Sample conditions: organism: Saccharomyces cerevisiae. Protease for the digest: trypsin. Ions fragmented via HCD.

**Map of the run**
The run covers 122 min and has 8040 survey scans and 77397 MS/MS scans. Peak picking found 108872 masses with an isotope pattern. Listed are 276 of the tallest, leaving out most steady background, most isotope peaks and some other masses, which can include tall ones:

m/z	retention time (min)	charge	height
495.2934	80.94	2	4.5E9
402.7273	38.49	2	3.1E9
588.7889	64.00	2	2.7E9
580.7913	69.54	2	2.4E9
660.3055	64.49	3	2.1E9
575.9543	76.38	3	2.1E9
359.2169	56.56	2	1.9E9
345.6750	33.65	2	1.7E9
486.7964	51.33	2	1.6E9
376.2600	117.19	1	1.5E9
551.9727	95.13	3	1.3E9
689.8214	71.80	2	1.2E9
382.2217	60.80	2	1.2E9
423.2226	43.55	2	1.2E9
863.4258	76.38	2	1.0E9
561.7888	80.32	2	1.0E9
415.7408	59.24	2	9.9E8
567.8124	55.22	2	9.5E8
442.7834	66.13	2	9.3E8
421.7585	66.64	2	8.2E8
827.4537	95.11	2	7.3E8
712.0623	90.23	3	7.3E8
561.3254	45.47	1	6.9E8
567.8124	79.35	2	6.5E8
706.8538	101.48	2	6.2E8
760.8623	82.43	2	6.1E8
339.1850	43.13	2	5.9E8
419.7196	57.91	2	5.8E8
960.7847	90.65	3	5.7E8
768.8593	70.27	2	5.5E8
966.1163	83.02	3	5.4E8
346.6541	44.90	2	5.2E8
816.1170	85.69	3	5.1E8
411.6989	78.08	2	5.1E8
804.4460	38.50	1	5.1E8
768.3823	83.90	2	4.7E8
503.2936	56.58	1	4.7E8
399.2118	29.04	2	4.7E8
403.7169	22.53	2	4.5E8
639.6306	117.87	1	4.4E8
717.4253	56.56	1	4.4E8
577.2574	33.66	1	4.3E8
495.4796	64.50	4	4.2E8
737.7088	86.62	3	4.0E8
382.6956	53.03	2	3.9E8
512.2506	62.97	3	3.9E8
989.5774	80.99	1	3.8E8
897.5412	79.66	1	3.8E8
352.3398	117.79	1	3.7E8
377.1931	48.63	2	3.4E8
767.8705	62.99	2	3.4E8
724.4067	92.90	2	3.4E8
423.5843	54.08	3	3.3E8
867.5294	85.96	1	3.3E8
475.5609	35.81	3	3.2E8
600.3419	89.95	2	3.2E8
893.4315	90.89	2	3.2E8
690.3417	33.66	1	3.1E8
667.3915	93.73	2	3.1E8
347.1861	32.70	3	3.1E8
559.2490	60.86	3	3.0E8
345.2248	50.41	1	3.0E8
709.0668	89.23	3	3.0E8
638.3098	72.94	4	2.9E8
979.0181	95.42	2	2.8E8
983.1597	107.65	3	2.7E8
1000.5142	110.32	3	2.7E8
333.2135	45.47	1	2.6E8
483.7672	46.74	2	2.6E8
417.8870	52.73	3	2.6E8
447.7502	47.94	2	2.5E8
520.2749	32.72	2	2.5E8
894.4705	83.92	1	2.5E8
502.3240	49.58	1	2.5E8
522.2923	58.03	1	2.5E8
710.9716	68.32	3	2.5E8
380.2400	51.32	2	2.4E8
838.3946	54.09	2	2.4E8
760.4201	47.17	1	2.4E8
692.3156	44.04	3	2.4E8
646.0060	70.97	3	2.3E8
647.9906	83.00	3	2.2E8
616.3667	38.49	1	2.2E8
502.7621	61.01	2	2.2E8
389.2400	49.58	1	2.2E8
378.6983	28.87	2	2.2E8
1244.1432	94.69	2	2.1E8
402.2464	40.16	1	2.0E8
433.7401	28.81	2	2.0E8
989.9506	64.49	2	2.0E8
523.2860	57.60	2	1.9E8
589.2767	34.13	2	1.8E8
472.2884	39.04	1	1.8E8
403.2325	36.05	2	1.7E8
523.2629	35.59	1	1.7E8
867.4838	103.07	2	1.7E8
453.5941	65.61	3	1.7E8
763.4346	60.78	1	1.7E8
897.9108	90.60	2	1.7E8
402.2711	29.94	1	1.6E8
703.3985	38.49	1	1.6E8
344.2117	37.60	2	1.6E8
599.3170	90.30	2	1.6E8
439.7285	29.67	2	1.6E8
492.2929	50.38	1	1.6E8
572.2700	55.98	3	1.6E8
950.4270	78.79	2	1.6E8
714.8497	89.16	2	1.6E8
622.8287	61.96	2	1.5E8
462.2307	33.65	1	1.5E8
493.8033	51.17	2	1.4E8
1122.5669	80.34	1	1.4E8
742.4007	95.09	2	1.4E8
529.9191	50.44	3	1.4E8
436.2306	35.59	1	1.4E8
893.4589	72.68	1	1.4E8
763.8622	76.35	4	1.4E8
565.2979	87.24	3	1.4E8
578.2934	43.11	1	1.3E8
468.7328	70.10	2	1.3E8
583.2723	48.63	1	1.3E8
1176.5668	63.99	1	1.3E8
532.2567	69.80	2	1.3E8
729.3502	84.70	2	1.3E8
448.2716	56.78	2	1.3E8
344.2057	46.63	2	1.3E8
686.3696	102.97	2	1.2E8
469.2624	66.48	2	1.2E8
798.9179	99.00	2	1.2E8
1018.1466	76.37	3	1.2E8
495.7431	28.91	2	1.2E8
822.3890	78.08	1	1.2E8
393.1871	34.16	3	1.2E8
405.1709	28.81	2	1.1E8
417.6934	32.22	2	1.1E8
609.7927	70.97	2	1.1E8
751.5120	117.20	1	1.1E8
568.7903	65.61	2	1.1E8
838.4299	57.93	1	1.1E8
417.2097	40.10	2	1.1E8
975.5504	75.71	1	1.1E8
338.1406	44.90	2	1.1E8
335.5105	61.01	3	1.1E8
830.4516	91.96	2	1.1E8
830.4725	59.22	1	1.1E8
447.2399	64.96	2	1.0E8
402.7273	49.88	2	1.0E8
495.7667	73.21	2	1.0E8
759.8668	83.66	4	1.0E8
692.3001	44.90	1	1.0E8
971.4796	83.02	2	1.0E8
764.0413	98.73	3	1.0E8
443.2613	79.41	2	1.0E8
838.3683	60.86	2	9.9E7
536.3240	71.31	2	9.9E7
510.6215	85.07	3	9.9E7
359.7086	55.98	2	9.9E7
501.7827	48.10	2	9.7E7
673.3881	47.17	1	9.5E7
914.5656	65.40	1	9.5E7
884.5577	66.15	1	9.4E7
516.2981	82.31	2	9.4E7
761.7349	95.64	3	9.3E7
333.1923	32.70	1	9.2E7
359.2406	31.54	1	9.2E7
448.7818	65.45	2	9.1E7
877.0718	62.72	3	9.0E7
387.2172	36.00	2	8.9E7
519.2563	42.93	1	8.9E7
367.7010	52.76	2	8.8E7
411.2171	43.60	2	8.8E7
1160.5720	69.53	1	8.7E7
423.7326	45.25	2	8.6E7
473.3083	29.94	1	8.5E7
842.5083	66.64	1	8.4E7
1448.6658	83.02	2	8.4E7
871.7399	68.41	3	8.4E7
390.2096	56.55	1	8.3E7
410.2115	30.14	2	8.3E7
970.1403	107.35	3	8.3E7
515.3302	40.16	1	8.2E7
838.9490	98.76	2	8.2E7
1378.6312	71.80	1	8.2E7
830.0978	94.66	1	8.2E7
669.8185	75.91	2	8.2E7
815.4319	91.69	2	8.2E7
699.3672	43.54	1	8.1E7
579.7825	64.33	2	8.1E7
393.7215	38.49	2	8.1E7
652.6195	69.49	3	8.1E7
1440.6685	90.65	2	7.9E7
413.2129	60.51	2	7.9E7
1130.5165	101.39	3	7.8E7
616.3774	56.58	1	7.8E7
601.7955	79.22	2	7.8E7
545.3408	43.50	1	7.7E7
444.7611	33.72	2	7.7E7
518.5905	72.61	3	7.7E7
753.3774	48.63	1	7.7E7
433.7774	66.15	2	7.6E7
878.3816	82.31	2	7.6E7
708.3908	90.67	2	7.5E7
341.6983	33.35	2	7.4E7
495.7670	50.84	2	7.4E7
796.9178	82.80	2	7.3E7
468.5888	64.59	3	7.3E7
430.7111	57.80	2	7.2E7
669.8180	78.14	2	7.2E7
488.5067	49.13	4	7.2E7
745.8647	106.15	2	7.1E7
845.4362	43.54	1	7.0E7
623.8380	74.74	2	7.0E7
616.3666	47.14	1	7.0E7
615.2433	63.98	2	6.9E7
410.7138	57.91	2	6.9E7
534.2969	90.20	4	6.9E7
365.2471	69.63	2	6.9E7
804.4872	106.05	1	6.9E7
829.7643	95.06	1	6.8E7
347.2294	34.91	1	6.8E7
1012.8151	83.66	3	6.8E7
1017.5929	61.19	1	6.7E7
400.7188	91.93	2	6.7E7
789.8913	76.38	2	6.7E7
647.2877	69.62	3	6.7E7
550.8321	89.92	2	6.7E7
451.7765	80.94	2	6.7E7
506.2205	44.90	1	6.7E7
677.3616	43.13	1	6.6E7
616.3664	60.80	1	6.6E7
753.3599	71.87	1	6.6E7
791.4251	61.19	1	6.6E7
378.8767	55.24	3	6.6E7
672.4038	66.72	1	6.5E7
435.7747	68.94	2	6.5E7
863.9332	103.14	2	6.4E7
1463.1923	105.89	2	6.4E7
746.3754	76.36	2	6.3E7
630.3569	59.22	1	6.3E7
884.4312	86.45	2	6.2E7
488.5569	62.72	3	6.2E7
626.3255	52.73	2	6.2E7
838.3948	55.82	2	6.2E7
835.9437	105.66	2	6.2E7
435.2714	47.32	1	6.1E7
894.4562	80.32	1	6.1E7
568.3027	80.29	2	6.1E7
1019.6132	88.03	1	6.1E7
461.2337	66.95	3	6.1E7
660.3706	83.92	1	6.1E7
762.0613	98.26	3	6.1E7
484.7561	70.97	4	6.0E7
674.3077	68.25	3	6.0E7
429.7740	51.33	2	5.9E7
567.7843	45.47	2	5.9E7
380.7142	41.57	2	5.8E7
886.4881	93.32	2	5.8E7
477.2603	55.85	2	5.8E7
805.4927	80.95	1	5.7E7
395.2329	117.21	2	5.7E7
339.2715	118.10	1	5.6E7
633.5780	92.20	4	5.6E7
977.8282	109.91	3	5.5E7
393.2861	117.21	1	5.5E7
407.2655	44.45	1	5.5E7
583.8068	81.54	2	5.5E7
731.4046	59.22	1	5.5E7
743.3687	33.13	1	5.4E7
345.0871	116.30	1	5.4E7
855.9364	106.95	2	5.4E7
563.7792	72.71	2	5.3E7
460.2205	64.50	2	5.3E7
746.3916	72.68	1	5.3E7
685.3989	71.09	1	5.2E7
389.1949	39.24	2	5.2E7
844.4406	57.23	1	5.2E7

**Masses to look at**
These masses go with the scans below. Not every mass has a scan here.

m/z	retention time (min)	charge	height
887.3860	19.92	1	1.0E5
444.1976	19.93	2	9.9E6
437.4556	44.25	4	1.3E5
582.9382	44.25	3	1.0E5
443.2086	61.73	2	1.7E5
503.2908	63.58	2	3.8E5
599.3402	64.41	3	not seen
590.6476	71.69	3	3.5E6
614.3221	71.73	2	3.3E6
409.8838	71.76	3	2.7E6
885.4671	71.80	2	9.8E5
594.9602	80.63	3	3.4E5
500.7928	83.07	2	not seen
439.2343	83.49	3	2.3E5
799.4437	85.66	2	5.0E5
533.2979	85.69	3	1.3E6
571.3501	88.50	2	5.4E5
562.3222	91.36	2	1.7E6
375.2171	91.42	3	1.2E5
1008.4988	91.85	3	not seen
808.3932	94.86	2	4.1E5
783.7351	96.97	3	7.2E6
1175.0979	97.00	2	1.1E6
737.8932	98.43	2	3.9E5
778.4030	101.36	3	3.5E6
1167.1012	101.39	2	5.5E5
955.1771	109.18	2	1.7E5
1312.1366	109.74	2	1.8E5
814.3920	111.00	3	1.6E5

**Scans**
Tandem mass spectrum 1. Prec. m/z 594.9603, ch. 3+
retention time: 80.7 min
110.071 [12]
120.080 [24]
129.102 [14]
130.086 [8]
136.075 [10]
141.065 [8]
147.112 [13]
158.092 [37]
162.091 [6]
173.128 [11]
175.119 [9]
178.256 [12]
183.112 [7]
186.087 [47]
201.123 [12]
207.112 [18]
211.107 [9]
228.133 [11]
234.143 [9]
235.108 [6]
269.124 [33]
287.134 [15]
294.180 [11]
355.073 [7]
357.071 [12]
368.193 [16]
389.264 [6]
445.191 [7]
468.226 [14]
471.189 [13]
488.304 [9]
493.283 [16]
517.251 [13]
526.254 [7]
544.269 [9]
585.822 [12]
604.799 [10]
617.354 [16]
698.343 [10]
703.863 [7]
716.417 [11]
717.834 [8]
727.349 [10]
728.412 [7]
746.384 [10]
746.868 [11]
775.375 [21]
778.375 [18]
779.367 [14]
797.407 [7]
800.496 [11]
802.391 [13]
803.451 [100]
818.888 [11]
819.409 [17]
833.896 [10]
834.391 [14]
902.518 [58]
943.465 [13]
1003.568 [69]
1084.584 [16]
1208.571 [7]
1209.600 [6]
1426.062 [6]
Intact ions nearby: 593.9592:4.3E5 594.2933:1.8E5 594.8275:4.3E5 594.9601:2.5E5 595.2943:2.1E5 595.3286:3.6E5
Fragment ions: y1 +K at 147.112 | y2 +F at 294.180 | y3 +C[+71.0371] at 468.226 | y7 at 943.465 | y9 +HQ at 1208.571 | y9++ at 604.799 | y12++ +M[+15.9949]SI at 778.375 | b2 +VQ at 228.133 | b13++ at 818.888 | y1-H2O at 129.102 | y1-NH3 at 130.086 | y6-NH3 at 779.367 | y13-NH3++ at 833.896 | b2-NH3 at 211.107 | imm H at 110.071 | imm F at 120.080 | y13-NH3++ iso1 at 834.391
Proposed peptide: VQM[+15.9949]SIHQFTNIC[+71.0371]FK (prob. 90%)

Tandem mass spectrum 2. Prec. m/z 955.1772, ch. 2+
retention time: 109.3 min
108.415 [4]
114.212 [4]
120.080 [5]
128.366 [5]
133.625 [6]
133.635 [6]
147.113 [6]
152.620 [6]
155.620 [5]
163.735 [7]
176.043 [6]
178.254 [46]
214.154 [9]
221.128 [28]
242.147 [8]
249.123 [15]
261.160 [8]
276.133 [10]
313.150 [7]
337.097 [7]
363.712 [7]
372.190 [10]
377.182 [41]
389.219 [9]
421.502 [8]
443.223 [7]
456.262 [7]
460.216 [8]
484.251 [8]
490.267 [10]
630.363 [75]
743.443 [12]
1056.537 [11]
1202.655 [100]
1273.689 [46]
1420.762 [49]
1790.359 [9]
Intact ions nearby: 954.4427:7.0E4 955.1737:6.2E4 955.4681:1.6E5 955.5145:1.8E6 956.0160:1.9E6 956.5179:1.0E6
Fragment ions: no assignments
Proposed peptide: no reliable match

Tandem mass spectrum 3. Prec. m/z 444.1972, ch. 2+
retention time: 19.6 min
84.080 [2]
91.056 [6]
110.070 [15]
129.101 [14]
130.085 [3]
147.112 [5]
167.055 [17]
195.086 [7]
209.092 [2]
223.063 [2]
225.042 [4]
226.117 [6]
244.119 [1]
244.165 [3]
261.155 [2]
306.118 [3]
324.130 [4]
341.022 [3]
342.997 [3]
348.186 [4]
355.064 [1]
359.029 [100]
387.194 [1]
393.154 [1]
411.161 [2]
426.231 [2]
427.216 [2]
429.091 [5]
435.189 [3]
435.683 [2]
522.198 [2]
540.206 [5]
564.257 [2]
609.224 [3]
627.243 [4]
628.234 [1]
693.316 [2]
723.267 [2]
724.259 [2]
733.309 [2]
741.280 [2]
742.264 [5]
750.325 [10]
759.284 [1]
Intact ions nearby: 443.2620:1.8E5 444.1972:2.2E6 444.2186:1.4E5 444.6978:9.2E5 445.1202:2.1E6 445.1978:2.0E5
Fragment ions: y1 +K at 147.112 | y2 +N at 261.155 | y3 +S at 348.186 | y5 +SE at 564.257 | y6 +E at 693.316 | y7 +G at 750.325 | b2 +HG at 195.086 | b3 +E at 324.130 | b4 +S at 411.161 | b5 +E at 540.206 | b6 +S at 627.243 | b7 +N at 741.280 | y1-H2O at 129.101 | y1-NH3 at 130.085 | y7-NH3 at 733.309 | b3-H2O at 306.118 | b4-H2O at 393.154 | b5-H2O at 522.198 | b6-H2O at 609.224 | b7-H2O at 723.267 | b7-NH3 at 724.259 | parent-H2O++ at 435.189 | parent-NH3++ at 435.683 | imm K-NH3 at 84.080 | imm H at 110.070
Proposed peptide: HGESESNK (prob. 99%)

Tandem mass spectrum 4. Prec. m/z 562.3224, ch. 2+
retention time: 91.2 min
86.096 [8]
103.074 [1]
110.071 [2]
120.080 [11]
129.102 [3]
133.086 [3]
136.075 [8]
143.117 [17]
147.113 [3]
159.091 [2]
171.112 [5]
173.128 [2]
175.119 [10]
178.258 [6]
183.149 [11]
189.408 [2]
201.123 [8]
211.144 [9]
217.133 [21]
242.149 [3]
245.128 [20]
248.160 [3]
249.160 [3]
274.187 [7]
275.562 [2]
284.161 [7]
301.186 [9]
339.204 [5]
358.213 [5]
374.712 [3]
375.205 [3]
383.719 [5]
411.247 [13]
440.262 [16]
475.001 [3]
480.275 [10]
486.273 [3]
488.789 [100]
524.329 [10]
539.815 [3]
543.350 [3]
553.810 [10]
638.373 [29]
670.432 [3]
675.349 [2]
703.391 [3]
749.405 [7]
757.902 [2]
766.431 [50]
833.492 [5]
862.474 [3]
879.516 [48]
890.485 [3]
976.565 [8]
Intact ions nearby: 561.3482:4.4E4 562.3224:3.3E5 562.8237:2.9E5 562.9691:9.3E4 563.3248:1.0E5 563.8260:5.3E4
Fragment ions: y1 +R at 175.119 | y2 +V at 274.187 | y3 +H at 411.247 | y4 +I at 524.329 | y5 +N at 638.373 | y6 +Q at 766.431 | y6++ at 383.719 | y7 +L at 879.516 | y7++ at 440.262 | y8 +P at 976.565 | y8++ at 488.789 | b2 +FP at 245.128 | b3 +L at 358.213 | b4 +Q at 486.273 | y6-NH3 at 749.405 | y6-NH3++ at 375.205 | y8-NH3++ at 480.275 | a2 at 217.133 | parent-NH3++ at 553.810 | internal PL-CO at 183.149 | internal PL at 211.144 | internal LQ at 242.149 | internal PLQ at 339.204 | internal PLQNIH at 703.391 | imm L/I at 86.096 | imm H at 110.071 | imm F at 120.080
Proposed peptide: FPLQNIHVR (prob. 99%)

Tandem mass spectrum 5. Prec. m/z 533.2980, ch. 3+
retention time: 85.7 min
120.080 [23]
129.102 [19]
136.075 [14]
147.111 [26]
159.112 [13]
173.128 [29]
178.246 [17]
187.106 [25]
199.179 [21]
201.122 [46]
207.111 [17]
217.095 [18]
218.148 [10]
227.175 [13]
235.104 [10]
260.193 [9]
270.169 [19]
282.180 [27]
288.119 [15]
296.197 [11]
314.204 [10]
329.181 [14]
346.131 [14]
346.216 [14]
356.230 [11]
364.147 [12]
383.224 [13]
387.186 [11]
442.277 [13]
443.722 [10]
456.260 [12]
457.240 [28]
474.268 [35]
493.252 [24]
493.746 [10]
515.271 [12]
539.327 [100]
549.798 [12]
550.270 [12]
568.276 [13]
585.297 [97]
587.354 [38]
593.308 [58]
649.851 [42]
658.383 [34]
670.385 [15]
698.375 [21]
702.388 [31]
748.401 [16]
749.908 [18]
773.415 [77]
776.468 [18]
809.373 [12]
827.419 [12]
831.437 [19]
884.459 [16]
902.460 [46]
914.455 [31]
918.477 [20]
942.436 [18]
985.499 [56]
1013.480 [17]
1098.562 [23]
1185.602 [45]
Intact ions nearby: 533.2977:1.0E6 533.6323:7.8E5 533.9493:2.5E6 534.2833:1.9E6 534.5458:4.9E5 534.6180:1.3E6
Fragment ions: y1 +K at 147.111 | y2 +I at 260.193 | y6 at 670.385 | y8 +DE at 914.455 | y9 +A at 985.499 | y9++ at 493.252 | y10 +I at 1098.562 | y10++ at 549.798 | y11 +S at 1185.602 | y11++ at 593.308 | y12++ +I at 649.851 | y14++ +SL at 749.908 | b2 +VS at 187.106 | y1-H2O at 129.102 | b3-H2O at 282.180 | a2 at 159.112 | internal SLI-H2O at 296.197 | internal SLI at 314.204 | internal SIAD at 387.186
Proposed peptide: VSLISIADEHSSVIK (prob. 99%)
Looks chimeric with: NKLNDLEDALQQAK/3 at m/z 533.95, with y2 at 218.148 | b3 at 356.230 | y4 at 474.268 | b5 at 585.297 | y6 at 658.383 | y7 at 773.415 | b7 at 827.419 | y8 at 902.460 | b9 at 1013.480

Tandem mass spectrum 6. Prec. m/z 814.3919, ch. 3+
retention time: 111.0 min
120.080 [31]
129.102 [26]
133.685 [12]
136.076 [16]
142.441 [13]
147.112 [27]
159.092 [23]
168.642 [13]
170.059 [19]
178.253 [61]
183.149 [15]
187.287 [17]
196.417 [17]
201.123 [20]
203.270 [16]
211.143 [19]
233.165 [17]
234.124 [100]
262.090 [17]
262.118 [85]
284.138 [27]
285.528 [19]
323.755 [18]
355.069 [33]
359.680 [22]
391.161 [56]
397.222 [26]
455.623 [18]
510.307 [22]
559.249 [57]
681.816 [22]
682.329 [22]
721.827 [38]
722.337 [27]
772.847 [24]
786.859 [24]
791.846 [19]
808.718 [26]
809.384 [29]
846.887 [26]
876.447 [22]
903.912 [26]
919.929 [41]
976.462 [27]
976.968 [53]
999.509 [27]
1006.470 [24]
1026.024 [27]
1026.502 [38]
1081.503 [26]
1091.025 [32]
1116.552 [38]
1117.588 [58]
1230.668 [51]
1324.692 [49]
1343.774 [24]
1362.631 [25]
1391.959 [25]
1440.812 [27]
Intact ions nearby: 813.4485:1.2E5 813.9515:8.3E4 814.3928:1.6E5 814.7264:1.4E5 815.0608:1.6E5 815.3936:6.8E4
Fragment ions: y1 +K at 147.112 | y8 at 999.509 | y11 +PID[+37.9469] at 1362.631 | y11++ at 681.816 | y15++ at 919.929 | y16++ +L at 976.462 | b2 +NF at 262.118 | b3 +E at 391.161 | y1-H2O at 129.102 | a2 at 234.124 | parent-NH3+++ at 808.718 | imm F at 120.080 | imm Y at 136.076 | y16++ iso1 at 976.968
Proposed peptide: NFEVLFLTDPIDEYAFTQLK + a calcium ion in place of two protons (+37.947 Da) (site open) (prob. 40%)

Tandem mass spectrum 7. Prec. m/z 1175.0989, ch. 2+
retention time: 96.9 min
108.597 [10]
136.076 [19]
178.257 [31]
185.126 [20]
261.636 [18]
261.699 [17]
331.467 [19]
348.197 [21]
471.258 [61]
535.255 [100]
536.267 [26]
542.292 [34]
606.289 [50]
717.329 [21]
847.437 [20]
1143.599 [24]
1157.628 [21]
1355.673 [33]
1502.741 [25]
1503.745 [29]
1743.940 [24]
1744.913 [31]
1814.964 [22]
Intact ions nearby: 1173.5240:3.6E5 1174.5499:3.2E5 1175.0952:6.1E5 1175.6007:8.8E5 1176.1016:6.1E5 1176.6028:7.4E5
Fragment ions: y5 at 535.255 | y6 +A at 606.289 | y8 +LQ at 847.437 | b2 +AI at 185.126 | b3 +Y at 348.197 | b12 at 1355.673 | b13 +F at 1502.741 | b15 +LQ at 1743.940 | b16 +A at 1814.964 | y5-CH4SO at 471.258 | y6-CH4SO at 542.292 | y7-NH3 at 717.329 | y11-CH4SO at 1157.628 | imm Y at 136.076 | b13 iso1 at 1503.745
Proposed peptide: AIYIDQSHSLNLFLQAPSM[+15.9949]GK (prob. 90%)

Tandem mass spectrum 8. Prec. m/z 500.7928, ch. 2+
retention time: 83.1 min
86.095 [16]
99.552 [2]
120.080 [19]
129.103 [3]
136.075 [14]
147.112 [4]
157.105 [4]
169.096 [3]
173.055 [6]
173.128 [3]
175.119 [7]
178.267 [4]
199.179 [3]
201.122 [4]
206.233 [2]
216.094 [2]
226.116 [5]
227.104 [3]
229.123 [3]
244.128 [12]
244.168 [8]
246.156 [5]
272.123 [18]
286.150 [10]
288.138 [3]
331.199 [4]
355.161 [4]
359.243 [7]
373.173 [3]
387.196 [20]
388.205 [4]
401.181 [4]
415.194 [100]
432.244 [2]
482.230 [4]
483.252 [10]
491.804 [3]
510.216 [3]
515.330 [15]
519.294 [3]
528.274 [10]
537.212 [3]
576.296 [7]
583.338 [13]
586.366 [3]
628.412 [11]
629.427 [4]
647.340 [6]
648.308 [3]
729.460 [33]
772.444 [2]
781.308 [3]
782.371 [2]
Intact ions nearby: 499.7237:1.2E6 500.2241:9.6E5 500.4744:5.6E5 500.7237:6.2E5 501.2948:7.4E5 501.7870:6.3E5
Fragment ions: y1 +R at 175.119 | y4 +VQI at 515.330 | y5 +L at 628.412 | y6 +T at 729.460 | b2 +N[+0.9840]G at 173.055 | b3 +V at 272.123 | b4 +T at 373.173 | b4-H2O at 355.161 | a3 at 244.128 | imm L/I at 86.095
Proposed peptide: N[+0.9840]GVTLVQIR (prob. 98%)

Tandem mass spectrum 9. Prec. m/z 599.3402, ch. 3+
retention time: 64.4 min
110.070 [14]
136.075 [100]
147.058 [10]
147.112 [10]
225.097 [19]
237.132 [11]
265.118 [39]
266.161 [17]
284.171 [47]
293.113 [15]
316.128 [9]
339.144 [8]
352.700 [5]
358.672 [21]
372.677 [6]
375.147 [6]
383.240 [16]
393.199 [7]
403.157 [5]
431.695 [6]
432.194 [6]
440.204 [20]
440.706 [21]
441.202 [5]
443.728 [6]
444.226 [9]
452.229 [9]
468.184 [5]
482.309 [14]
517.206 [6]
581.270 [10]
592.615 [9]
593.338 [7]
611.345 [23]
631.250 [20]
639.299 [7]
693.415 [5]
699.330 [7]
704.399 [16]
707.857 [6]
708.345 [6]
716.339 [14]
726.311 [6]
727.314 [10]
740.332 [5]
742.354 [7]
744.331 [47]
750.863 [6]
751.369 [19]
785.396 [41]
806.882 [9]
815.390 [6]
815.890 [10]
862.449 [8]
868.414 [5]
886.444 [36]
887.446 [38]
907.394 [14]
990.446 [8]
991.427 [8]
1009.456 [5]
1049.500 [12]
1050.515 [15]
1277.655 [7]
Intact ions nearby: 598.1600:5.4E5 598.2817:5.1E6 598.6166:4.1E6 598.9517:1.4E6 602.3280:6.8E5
Fragment ions: y1 +K at 147.112 | y6 at 704.399 | y6++ at 352.700 | b2 +KH at 266.161 | b6 at 693.415 | parent-H2O+++ at 593.338 | imm H at 110.070 | imm Y at 136.075
Proposed peptide: KHVTVQIQSAPPSYIK (prob. 90%)

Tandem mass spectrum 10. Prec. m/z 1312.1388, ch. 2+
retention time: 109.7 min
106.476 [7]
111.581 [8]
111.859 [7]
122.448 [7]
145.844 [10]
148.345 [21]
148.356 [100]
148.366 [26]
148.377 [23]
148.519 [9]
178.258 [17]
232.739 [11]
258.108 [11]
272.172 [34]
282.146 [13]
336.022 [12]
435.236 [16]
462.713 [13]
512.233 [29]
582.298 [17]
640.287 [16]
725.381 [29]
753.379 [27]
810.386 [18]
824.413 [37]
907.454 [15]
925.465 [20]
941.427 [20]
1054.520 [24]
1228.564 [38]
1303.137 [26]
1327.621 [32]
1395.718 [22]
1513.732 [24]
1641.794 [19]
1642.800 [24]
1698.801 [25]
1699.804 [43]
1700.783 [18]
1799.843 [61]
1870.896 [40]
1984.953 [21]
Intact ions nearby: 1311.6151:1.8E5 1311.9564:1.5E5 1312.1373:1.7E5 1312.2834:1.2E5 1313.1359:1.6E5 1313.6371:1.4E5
Fragment ions: y2 +PR at 272.172 | y3 +Y at 435.236 | y4 +F at 582.298 | y6 +NN at 810.386 | y7 +M at 941.427 | y8 +L at 1054.520 | y9 +C[+71.0371] at 1228.564 | y10 +V at 1327.621 | y12 +SV at 1513.732 | y14 +GA at 1641.794 | y15 +G at 1698.801 | y16 +T at 1799.843 | y17 +A at 1870.896 | b3 +PPS at 282.146 | b5 +TE at 512.233 | b6 +Q at 640.287 | b7 +L at 753.379 | b8 +A at 824.413 | b9 +T at 925.465 | b15 at 1395.718 | b9-H2O at 907.454 | a7 at 725.381 | parent-H2O++ at 1303.137 | internal EQ at 258.108 | y14 iso1 at 1642.800 | y15 iso1 at 1699.804
Proposed peptide: PPSTEQLATGGASVVC[+71.0371]LMNNFYPR (prob. 90%)

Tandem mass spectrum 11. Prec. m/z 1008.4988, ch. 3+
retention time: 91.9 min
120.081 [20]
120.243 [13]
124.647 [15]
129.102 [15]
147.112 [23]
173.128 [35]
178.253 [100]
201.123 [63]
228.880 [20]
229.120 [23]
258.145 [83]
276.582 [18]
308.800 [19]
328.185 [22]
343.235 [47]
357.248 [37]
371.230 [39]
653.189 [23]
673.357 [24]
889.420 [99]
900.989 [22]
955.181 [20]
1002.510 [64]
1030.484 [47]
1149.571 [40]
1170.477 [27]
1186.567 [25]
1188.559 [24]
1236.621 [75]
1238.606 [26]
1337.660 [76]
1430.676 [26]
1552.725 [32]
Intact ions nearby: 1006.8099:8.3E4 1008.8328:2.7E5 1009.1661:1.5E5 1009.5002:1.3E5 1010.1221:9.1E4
Fragment ions: y1 +K at 147.112 | y3 +PL at 357.248 | y6 +NDS at 673.357 | y8 +SE at 889.420 | y9 +I at 1002.510 | y10 +F at 1149.571 | y11 +S at 1236.621 | y12 +T at 1337.660 | y14 +SQ at 1552.725 | b2 +TV at 201.123 | b3 +G at 258.145 | b4 +L at 371.230 | y1-H2O at 129.102 | a2 at 173.128 | a4 at 343.235 | imm F at 120.081
Proposed peptide: TVGLPGSSNTTNSIAASQTSFISENDSPLK (prob. 90%)

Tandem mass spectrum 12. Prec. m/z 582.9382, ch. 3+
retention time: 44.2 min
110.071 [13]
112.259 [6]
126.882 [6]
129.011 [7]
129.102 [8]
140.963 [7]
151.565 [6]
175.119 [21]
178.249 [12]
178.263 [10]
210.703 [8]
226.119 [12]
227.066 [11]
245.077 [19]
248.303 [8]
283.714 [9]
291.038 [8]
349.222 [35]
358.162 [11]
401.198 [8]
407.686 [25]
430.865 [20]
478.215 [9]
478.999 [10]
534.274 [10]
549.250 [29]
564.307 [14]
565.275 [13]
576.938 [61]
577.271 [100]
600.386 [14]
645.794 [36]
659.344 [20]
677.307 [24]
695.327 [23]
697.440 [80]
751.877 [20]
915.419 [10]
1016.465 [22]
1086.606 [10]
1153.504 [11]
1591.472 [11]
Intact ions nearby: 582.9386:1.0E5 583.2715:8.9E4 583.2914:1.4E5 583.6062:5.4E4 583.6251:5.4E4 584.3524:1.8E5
Fragment ions: y1 +R at 175.119 | y3 +C[+71.0371]E at 478.215 | y4 +A at 549.250 | y5 +Q at 677.307 | y6++ +H at 407.686 | y7 +T at 915.419 | y8 +T at 1016.465 | y9 +H at 1153.504 | y9++ at 577.271 | y10++ +H at 645.794 | y11++ +V at 695.327 | y12++ +I at 751.877 | b2 +ED at 245.077 | b3 +I at 358.162 | b2-H2O at 227.066 | parent-H2O+++ at 576.938 | imm H at 110.071
Proposed peptide: EDIVHHTTHQAC[+71.0371]ER (prob. 90%)

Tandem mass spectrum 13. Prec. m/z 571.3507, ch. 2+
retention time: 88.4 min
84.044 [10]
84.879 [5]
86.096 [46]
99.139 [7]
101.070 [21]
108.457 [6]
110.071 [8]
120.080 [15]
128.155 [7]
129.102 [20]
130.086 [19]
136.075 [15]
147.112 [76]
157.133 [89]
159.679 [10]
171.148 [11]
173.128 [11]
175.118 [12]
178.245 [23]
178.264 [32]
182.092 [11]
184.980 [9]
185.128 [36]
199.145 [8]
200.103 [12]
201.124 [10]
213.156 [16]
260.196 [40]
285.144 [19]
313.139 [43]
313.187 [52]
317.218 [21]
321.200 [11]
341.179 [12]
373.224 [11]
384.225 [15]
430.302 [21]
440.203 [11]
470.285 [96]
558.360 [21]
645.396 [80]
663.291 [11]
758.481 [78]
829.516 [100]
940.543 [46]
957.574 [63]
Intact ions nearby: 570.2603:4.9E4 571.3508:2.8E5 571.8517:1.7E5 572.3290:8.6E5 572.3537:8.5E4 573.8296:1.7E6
Fragment ions: y1 +K at 147.112 | y2 +I at 260.196 | y3 +G at 317.218 | y4 +L at 430.302 | y5 +Q at 558.360 | y6 +S at 645.396 | y7 +L at 758.481 | y8 +A at 829.516 | y9 +Q at 957.574 | b2 +AI at 185.128 | b3 +Q at 313.187 | b4 +A at 384.225 | y1-H2O at 129.102 | y1-NH3 at 130.086 | y9-NH3 at 940.543 | y9-H2O++ at 470.285 | a2 at 157.133 | internal LS-CO at 173.128 | internal QA at 200.103 | internal LS at 201.124 | imm Q-NH3 at 84.044 | imm L/I at 86.096 | imm Q at 101.070
Proposed peptide: AIQALSQLGIK (prob. 99%)

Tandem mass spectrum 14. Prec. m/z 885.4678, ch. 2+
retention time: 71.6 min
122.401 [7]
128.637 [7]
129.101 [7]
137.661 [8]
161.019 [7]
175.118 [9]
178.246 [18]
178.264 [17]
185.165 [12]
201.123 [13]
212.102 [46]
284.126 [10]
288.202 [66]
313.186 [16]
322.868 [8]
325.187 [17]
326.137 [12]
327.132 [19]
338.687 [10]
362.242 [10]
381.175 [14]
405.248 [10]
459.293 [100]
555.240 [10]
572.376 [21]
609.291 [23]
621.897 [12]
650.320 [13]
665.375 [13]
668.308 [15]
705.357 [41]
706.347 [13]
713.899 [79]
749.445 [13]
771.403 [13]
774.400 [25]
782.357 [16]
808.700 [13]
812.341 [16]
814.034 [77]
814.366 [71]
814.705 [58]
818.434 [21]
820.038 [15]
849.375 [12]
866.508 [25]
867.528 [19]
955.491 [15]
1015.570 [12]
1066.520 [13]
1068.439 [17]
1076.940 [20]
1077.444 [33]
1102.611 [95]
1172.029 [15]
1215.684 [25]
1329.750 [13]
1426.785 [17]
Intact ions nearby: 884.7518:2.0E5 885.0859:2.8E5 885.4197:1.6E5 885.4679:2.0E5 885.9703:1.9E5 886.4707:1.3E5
Fragment ions: y3 +SKK at 362.242 | y4 +P at 459.293 | y5 +L at 572.376 | y9 at 1015.570 | y10 +S at 1102.611 | y11 +I at 1215.684 | y12 +N at 1329.750 | y12++ at 665.375 | y13 +P at 1426.785 | y13++ at 713.899 | y14++ +D at 771.403 | b5 at 555.240 | y1-H2O at 129.101 | b3-H2O at 326.137 | b6-H2O at 650.320 | b10-NH3 at 1068.439 | a2 at 201.123 | internal PSK at 313.186 | internal PNI at 325.187 | internal DPN at 327.132
Proposed peptide: EVDPNISESNILPSKK (prob. 99%)

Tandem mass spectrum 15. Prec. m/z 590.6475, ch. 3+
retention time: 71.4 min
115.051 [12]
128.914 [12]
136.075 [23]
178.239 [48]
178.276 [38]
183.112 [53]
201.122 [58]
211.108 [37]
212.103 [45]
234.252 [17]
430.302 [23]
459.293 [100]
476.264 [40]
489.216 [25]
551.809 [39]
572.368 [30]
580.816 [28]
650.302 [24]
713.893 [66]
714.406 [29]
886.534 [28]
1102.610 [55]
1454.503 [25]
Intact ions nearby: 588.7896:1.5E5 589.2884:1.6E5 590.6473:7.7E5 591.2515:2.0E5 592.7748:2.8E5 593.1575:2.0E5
The same neutral mass as scan 14, in a different charge state and at about the same time. The peaks in common include that scan's y4, y10 and y13++.
Fragment ions: y4 at 459.293 | y8 at 886.534 | y10 +SE at 1102.610 | y10++ at 551.809 | y13++ +PNI at 713.893 | y13+++ at 476.264 | b2-H2O at 211.108 | a2 at 201.122 | internal PN at 212.103
Proposed peptide: EVDPNISESNILPSKK (prob. 90%)

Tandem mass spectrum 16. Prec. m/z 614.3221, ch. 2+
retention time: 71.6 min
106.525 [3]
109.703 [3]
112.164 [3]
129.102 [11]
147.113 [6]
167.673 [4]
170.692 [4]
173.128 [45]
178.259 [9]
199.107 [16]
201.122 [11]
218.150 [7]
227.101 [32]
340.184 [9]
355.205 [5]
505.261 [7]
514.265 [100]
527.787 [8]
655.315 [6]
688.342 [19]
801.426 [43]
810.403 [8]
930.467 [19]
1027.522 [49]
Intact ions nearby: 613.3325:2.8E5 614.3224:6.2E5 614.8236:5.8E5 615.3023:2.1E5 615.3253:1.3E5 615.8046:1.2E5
Fragment ions: y1 +K at 147.113 | y2 +A at 218.150 | y3 +H at 355.205 | y6 +GEF at 688.342 | y7 +L at 801.426 | y8 +E at 930.467 | y9 +P at 1027.522 | y9++ at 514.265 | b2 +TV at 201.122 | y1-H2O at 129.102 | y9-H2O++ at 505.261 | a2 at 173.128 | internal PE-CO at 199.107 | internal PE at 227.101 | internal PEL at 340.184
Proposed peptide: TVPELGEFHAK (prob. 99%)

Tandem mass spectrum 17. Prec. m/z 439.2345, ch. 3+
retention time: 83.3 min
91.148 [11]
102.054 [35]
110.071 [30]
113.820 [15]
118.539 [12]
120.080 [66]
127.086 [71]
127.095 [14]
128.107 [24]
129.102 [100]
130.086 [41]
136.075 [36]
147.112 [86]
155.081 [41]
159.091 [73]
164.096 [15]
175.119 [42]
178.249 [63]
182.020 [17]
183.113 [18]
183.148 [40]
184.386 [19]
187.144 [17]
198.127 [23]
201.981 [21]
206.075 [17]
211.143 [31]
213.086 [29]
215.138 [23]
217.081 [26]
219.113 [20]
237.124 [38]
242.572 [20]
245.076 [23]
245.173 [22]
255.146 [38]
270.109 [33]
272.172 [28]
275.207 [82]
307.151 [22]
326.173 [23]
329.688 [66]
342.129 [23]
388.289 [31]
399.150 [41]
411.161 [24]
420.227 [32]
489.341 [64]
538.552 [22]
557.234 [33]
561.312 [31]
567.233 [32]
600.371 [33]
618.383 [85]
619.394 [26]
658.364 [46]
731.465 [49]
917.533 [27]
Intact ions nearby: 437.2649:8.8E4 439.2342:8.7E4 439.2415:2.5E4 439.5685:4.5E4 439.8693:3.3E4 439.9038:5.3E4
Fragment ions: y1 +K at 147.112 | y2 +K at 275.207 | y3 +I at 388.289 | y4 +T at 489.341 | y4++ at 245.173 | y5 +E at 618.383 | y6 +L at 731.465 | y7 +W at 917.533 | y10+++ +PDE at 420.227 | b2 +GP at 155.081 | b3 +D at 270.109 | b4 +E at 399.150 | y1-H2O at 129.102 | y1-NH3 at 130.086 | y5-H2O at 600.371 | a2 at 127.086 | internal PDE at 342.129 | imm E at 102.054 | imm W at 159.091
Proposed peptide: GPDEWLETIKK (prob. 99%)

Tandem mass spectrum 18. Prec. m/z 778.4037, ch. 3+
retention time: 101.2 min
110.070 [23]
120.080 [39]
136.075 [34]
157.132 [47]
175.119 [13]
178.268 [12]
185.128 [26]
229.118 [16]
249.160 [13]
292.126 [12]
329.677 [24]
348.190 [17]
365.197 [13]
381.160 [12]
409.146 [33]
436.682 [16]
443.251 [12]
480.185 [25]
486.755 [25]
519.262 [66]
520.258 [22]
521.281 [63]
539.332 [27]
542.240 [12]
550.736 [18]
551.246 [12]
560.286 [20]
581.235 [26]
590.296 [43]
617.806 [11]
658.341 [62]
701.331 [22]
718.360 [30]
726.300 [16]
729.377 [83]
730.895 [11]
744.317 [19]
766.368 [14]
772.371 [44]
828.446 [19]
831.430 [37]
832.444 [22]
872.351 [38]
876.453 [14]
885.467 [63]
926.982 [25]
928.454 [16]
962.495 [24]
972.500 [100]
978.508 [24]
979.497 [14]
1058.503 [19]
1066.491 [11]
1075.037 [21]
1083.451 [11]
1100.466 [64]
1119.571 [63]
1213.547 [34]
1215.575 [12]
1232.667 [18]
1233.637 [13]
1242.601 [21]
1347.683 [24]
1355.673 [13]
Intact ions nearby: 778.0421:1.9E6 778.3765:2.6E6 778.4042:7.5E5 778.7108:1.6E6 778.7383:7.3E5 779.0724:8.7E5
Against scan 7, this peptide measures about 15.99 Da lighter. Shared peaks include that scan's b2, b3 and b12. Shifted by that mass: scan 7's y5 to 519.262, y6 to 590.296, y8 to 831.430.
Fragment ions: y5 at 519.262 | y6 +A at 590.296 | y7 +Q at 718.360 | y8 +L at 831.430 | y9 +F at 978.508 | y19++ at 1075.037 | b2 +AI at 185.128 | b3 +Y at 348.190 | b8 at 928.454 | b11 +SLN at 1242.601 | b12 +L at 1355.673 | y7-NH3 at 701.331 | a2 at 157.132 | imm H at 110.070 | imm F at 120.080 | imm Y at 136.075
Proposed peptide: AIYIDQSHSLNLFLQAPSMGK (prob. 90%)

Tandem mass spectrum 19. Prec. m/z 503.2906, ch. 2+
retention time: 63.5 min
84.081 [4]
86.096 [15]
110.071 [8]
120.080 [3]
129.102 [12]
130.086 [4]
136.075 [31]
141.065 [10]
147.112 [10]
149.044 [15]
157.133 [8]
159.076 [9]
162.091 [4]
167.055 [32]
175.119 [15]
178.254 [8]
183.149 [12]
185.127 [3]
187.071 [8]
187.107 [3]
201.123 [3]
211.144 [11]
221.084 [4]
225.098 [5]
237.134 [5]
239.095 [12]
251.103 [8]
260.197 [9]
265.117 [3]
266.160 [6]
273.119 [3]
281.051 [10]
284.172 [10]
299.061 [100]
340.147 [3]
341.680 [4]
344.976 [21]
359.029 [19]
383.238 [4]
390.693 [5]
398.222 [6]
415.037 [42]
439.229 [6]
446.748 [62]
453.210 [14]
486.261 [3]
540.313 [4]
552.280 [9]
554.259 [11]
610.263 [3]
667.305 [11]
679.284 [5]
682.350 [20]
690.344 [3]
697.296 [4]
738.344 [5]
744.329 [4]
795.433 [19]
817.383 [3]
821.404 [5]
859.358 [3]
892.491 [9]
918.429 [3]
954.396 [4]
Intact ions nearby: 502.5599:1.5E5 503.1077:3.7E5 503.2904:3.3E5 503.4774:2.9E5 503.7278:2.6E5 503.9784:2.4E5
Fragment ions: y1 +R at 175.119 | y3 +YT at 439.229 | y4 +D at 554.259 | y5 +K at 682.350 | y5++ at 341.680 | y6 +L at 795.433 | y6++ at 398.222 | y7 +P at 892.491 | y7++ at 446.748 | b2 +LP at 211.144 | a2 at 183.149 | imm K-NH3 at 84.081 | imm L/I at 86.096 | imm Y at 136.075
Proposed peptide: LPLKDYTR (prob. 99%)

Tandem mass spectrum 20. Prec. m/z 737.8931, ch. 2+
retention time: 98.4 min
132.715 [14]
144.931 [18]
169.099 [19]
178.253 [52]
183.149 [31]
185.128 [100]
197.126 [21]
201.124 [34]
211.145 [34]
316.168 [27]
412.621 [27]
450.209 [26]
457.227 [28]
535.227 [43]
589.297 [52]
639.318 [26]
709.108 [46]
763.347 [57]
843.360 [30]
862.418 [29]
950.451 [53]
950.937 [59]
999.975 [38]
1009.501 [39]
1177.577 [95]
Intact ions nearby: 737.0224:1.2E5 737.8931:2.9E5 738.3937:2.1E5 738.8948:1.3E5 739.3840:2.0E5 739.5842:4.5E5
Fragment ions: y5 at 535.227 | y7 +EV at 763.347 | y8 +V at 862.418 | y9 +F at 1009.501 | y11 +PA at 1177.577 | y11++ at 589.297 | b2 +IA at 185.128 | internal PA at 169.099 | internal LP-CO at 183.149 | internal LP at 211.145 | internal PAF at 316.168
Proposed peptide: IALPAFVEVSEDGK (prob. 90%)

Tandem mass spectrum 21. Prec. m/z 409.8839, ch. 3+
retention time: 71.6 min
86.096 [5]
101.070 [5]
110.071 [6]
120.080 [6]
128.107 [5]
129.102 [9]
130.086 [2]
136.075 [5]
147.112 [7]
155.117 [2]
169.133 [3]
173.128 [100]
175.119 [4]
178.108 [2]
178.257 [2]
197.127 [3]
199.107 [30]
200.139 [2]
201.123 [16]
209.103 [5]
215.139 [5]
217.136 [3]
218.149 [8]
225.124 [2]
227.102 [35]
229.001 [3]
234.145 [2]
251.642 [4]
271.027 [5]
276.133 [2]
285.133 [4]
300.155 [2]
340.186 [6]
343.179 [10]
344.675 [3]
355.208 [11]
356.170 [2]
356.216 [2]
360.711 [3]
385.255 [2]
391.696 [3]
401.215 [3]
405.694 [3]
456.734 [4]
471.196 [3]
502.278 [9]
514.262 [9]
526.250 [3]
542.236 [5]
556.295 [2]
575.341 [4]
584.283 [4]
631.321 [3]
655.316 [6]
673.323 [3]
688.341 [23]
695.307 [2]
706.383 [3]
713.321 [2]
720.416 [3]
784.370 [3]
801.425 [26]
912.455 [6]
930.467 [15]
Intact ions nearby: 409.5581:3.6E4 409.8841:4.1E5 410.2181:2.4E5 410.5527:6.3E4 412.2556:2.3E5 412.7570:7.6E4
Same neutral mass as scan 16, in a different charge state and at about the same time. Shared peaks include scan 16's b2, y1, y2, y3, y6, y7, y8 and y9++.
Fragment ions: y1 +K at 147.112 | y2 +A at 218.149 | y3 +H at 355.208 | y3++ at 178.108 | y4 +F at 502.278 | y4++ at 251.642 | y5 +E at 631.321 | y6 +G at 688.341 | y6++ at 344.675 | y7 +L at 801.425 | y7++ at 401.215 | y8 +E at 930.467 | y9++ +P at 514.262 | y9+++ at 343.179 | b2 +TV at 201.123 | y1-H2O at 129.102 | y1-NH3 at 130.086 | y2-H2O at 200.139 | y8-H2O at 912.455 | y8-H2O++ at 456.734 | a2 at 173.128 | internal VP-CO at 169.133 | internal VP at 197.127 | internal PE-CO at 199.107 | internal HA at 209.103 | internal PE at 227.102 | internal FH at 285.133 | internal ELG at 300.155 | internal PEL at 340.186 | internal FHA at 356.170 | internal GEFH at 471.196 | internal PELGE at 526.250 | imm L/I at 86.096 | imm H at 110.071 | imm F at 120.080
Proposed peptide: TVPELGEFHAK (prob. 99%)

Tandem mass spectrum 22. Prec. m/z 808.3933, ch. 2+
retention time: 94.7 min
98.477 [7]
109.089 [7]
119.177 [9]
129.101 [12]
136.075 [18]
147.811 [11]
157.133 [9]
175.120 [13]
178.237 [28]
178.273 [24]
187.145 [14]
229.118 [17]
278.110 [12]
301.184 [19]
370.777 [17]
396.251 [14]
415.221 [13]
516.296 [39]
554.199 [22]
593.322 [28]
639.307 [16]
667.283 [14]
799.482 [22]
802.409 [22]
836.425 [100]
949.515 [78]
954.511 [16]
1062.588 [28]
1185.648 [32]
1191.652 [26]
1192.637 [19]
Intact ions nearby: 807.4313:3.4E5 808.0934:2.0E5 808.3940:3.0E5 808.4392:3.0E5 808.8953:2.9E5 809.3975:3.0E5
Fragment ions: y1 +R at 175.120 | y7 at 836.425 | y8 +I at 949.515 | y9 +I at 1062.588 | y10 +E at 1191.652 | b3 +GGY at 278.110 | b5 +M[+15.9949]E at 554.199 | b6 +I at 667.283 | imm Y at 136.075
Proposed peptide: GGYM[+15.9949]EIIGFSQEIR (prob. 90%)

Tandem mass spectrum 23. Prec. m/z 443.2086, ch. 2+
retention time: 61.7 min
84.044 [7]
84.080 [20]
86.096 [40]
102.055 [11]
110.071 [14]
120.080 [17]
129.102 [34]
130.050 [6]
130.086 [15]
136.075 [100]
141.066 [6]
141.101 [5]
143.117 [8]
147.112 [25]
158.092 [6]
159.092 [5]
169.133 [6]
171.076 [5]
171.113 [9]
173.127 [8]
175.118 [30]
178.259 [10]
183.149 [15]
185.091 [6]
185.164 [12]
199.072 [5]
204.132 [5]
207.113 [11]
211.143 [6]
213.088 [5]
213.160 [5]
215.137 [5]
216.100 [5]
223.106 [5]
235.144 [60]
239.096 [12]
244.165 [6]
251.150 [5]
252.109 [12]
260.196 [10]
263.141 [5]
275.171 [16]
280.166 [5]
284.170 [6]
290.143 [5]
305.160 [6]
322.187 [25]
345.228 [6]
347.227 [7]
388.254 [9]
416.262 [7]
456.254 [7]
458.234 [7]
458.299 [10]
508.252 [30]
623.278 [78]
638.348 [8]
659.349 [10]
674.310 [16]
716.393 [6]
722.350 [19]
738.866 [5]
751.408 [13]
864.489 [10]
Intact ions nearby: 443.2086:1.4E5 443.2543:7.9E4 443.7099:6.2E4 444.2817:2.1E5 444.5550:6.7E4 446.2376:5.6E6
Fragment ions: y1 +R at 175.118 | y2 +F at 322.187 | y4 +GE at 508.252 | y5 +D at 623.278 | y6 +V at 722.350 | b2 +YV at 263.141 | y1-NH3 at 158.092 | y2-NH3 at 305.160 | a2 at 235.144 | imm E-H2O at 84.044 | imm E at 102.055 | imm F at 120.080 | imm Y at 136.075
Proposed peptide: YVDGEFR (prob. 95%)

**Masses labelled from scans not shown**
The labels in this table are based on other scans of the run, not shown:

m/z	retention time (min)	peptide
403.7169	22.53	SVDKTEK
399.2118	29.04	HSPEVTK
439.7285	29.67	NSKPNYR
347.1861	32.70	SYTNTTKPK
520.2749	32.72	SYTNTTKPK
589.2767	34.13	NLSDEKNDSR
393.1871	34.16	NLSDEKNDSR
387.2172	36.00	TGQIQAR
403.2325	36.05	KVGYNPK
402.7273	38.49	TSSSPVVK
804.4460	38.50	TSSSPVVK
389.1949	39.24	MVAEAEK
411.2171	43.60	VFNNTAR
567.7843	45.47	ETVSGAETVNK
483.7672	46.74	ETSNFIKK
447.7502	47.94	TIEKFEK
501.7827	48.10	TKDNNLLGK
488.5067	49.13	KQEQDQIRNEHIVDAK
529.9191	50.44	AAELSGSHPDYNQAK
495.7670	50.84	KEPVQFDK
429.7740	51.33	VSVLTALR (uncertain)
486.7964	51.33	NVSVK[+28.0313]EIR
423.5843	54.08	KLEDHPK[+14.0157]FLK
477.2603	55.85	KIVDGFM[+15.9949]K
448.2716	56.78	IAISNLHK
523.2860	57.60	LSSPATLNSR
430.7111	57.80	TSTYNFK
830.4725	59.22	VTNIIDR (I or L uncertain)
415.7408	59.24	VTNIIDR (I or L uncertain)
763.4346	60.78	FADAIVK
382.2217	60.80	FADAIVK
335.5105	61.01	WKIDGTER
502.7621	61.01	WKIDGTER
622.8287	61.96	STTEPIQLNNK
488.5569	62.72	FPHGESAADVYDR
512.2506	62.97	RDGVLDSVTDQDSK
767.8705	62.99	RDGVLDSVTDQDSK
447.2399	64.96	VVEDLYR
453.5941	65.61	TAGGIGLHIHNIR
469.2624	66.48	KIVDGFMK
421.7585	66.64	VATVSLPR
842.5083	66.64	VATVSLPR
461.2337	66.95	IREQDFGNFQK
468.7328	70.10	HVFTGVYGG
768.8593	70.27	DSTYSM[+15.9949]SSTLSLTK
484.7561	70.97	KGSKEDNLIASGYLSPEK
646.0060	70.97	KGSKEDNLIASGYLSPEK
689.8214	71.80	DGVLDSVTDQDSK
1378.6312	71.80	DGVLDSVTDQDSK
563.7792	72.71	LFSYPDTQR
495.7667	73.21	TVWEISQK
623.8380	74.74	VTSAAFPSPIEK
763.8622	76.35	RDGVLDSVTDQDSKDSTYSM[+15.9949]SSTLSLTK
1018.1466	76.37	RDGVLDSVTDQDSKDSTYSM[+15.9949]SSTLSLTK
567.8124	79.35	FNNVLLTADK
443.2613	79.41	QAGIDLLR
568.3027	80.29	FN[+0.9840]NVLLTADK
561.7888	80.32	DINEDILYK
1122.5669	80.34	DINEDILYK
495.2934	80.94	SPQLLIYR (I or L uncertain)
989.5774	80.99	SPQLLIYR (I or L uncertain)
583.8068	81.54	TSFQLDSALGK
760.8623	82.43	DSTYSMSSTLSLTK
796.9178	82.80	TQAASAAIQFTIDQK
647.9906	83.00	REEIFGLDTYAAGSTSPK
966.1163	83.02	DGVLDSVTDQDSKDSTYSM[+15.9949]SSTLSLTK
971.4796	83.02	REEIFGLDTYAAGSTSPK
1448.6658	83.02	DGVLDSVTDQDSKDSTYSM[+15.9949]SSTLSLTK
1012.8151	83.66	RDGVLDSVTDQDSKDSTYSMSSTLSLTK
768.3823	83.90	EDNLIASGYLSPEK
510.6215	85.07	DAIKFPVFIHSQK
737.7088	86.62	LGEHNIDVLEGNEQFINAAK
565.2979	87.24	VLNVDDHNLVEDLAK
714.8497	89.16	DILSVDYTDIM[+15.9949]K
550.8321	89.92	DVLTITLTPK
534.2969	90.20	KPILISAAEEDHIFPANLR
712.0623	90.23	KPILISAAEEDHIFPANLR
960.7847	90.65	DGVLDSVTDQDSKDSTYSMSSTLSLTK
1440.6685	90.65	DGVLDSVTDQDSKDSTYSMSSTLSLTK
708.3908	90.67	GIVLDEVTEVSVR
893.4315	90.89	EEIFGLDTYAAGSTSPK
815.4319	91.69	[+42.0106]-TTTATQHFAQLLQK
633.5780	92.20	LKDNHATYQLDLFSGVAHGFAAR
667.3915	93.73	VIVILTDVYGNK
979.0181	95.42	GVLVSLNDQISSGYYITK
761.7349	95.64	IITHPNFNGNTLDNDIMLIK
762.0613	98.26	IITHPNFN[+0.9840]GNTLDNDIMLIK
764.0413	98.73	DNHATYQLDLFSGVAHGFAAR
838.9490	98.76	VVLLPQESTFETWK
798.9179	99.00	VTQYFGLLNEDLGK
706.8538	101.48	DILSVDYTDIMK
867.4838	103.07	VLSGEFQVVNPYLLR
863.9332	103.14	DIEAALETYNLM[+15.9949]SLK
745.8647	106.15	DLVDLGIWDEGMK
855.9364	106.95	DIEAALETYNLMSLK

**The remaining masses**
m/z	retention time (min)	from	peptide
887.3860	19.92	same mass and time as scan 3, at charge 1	HGESESNK
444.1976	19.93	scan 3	HGESESNK
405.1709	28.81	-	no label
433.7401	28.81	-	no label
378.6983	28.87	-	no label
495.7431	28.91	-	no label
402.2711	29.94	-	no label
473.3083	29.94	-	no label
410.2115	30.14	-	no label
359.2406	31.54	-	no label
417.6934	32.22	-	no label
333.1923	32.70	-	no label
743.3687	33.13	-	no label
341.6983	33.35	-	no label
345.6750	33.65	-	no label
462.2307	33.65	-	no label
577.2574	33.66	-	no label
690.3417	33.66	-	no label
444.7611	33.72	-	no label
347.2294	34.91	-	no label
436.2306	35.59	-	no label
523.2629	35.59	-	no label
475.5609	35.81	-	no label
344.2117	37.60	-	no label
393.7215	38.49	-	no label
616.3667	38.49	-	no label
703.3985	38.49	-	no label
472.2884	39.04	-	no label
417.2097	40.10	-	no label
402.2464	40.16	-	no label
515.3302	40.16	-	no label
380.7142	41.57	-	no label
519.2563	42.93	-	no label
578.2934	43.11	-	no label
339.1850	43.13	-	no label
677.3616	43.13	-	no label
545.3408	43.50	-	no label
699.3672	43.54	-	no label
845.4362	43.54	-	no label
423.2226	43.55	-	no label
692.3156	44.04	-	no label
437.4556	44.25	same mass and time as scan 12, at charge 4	EDIVHHTTHQAC[+71.0371]ER
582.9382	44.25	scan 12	EDIVHHTTHQAC[+71.0371]ER
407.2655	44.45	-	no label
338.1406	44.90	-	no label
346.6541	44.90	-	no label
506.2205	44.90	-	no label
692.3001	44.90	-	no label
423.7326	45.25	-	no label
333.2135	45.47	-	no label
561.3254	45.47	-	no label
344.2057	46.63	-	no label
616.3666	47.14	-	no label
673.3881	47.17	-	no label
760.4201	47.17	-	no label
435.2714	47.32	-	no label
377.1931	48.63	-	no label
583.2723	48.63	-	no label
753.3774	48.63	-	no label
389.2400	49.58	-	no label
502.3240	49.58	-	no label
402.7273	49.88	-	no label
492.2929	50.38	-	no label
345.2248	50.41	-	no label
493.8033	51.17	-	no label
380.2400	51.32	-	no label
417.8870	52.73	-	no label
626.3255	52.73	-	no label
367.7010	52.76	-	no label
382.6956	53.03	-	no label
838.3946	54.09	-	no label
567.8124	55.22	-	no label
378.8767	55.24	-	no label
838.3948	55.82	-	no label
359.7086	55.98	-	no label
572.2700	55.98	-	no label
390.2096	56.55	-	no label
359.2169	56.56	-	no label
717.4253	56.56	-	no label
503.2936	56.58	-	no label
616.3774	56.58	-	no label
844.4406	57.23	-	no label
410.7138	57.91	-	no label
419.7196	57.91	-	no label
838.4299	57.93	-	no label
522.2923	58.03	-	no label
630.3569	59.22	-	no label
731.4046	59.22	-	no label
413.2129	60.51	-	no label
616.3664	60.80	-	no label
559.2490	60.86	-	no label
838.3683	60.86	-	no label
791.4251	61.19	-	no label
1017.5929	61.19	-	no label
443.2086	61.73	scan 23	YVDGEFR
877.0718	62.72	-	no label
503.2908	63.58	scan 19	LPLKDYTR
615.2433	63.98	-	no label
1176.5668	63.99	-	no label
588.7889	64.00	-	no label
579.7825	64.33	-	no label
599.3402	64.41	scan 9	KHVTVQIQSAPPSYIK
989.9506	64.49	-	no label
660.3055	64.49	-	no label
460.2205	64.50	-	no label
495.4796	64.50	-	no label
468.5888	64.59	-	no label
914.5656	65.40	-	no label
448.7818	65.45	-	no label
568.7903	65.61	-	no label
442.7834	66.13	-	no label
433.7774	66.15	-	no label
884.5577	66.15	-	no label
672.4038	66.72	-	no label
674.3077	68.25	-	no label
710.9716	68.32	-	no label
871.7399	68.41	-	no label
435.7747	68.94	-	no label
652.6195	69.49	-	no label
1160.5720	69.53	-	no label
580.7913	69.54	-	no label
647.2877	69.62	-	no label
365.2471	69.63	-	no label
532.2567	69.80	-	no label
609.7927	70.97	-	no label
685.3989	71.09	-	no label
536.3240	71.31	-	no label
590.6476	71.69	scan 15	EVDPNISESNILPSKK
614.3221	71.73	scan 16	TVPELGEFHAK
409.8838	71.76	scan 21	TVPELGEFHAK
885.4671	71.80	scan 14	EVDPNISESNILPSKK
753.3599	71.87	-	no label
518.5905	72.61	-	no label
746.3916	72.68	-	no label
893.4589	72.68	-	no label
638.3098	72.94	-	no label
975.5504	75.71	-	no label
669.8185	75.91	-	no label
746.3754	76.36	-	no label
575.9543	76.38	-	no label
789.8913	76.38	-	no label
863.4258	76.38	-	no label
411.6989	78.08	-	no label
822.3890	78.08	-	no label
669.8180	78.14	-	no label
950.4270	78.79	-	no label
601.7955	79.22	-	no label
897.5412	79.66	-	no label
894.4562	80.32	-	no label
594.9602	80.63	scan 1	VQM[+15.9949]SIHQFTNIC[+71.0371]FK
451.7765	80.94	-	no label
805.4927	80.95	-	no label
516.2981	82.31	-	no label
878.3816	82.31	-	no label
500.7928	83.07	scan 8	N[+0.9840]GVTLVQIR
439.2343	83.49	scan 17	GPDEWLETIKK
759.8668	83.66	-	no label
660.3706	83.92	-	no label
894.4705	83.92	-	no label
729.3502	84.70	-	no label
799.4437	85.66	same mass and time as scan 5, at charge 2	VSLISIADEHSSVIK
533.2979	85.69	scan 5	VSLISIADEHSSVIK
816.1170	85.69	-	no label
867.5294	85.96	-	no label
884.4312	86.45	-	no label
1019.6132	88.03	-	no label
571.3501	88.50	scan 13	AIQALSQLGIK
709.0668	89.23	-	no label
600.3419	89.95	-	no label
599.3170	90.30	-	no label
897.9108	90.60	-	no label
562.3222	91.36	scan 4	FPLQNIHVR
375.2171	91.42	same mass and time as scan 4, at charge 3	FPLQNIHVR
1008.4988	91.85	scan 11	TVGLPGSSNTTNSIAASQTSFISENDSPLK
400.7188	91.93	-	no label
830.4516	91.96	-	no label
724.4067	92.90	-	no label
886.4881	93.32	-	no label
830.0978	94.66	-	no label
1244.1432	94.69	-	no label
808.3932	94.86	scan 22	GGYM[+15.9949]EIIGFSQEIR
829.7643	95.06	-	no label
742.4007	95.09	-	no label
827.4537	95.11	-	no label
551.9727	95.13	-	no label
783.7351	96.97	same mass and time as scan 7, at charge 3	AIYIDQSHSLNLFLQAPSM[+15.9949]GK
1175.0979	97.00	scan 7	AIYIDQSHSLNLFLQAPSM[+15.9949]GK
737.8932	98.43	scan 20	IALPAFVEVSEDGK
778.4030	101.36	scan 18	AIYIDQSHSLNLFLQAPSMGK
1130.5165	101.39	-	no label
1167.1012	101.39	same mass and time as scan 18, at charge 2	AIYIDQSHSLNLFLQAPSMGK
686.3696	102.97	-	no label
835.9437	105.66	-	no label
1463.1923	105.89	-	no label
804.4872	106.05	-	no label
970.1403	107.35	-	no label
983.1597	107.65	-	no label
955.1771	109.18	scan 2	no label
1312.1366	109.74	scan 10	PPSTEQLATGGASVVC[+71.0371]LMNNFYPR
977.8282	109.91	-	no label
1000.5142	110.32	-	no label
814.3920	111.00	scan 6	NFEVLFLTDPIDEYAFTQLK and a calcium ion in place of two protons (+37.947 Da), position not fixed by the fragments (only a guess)
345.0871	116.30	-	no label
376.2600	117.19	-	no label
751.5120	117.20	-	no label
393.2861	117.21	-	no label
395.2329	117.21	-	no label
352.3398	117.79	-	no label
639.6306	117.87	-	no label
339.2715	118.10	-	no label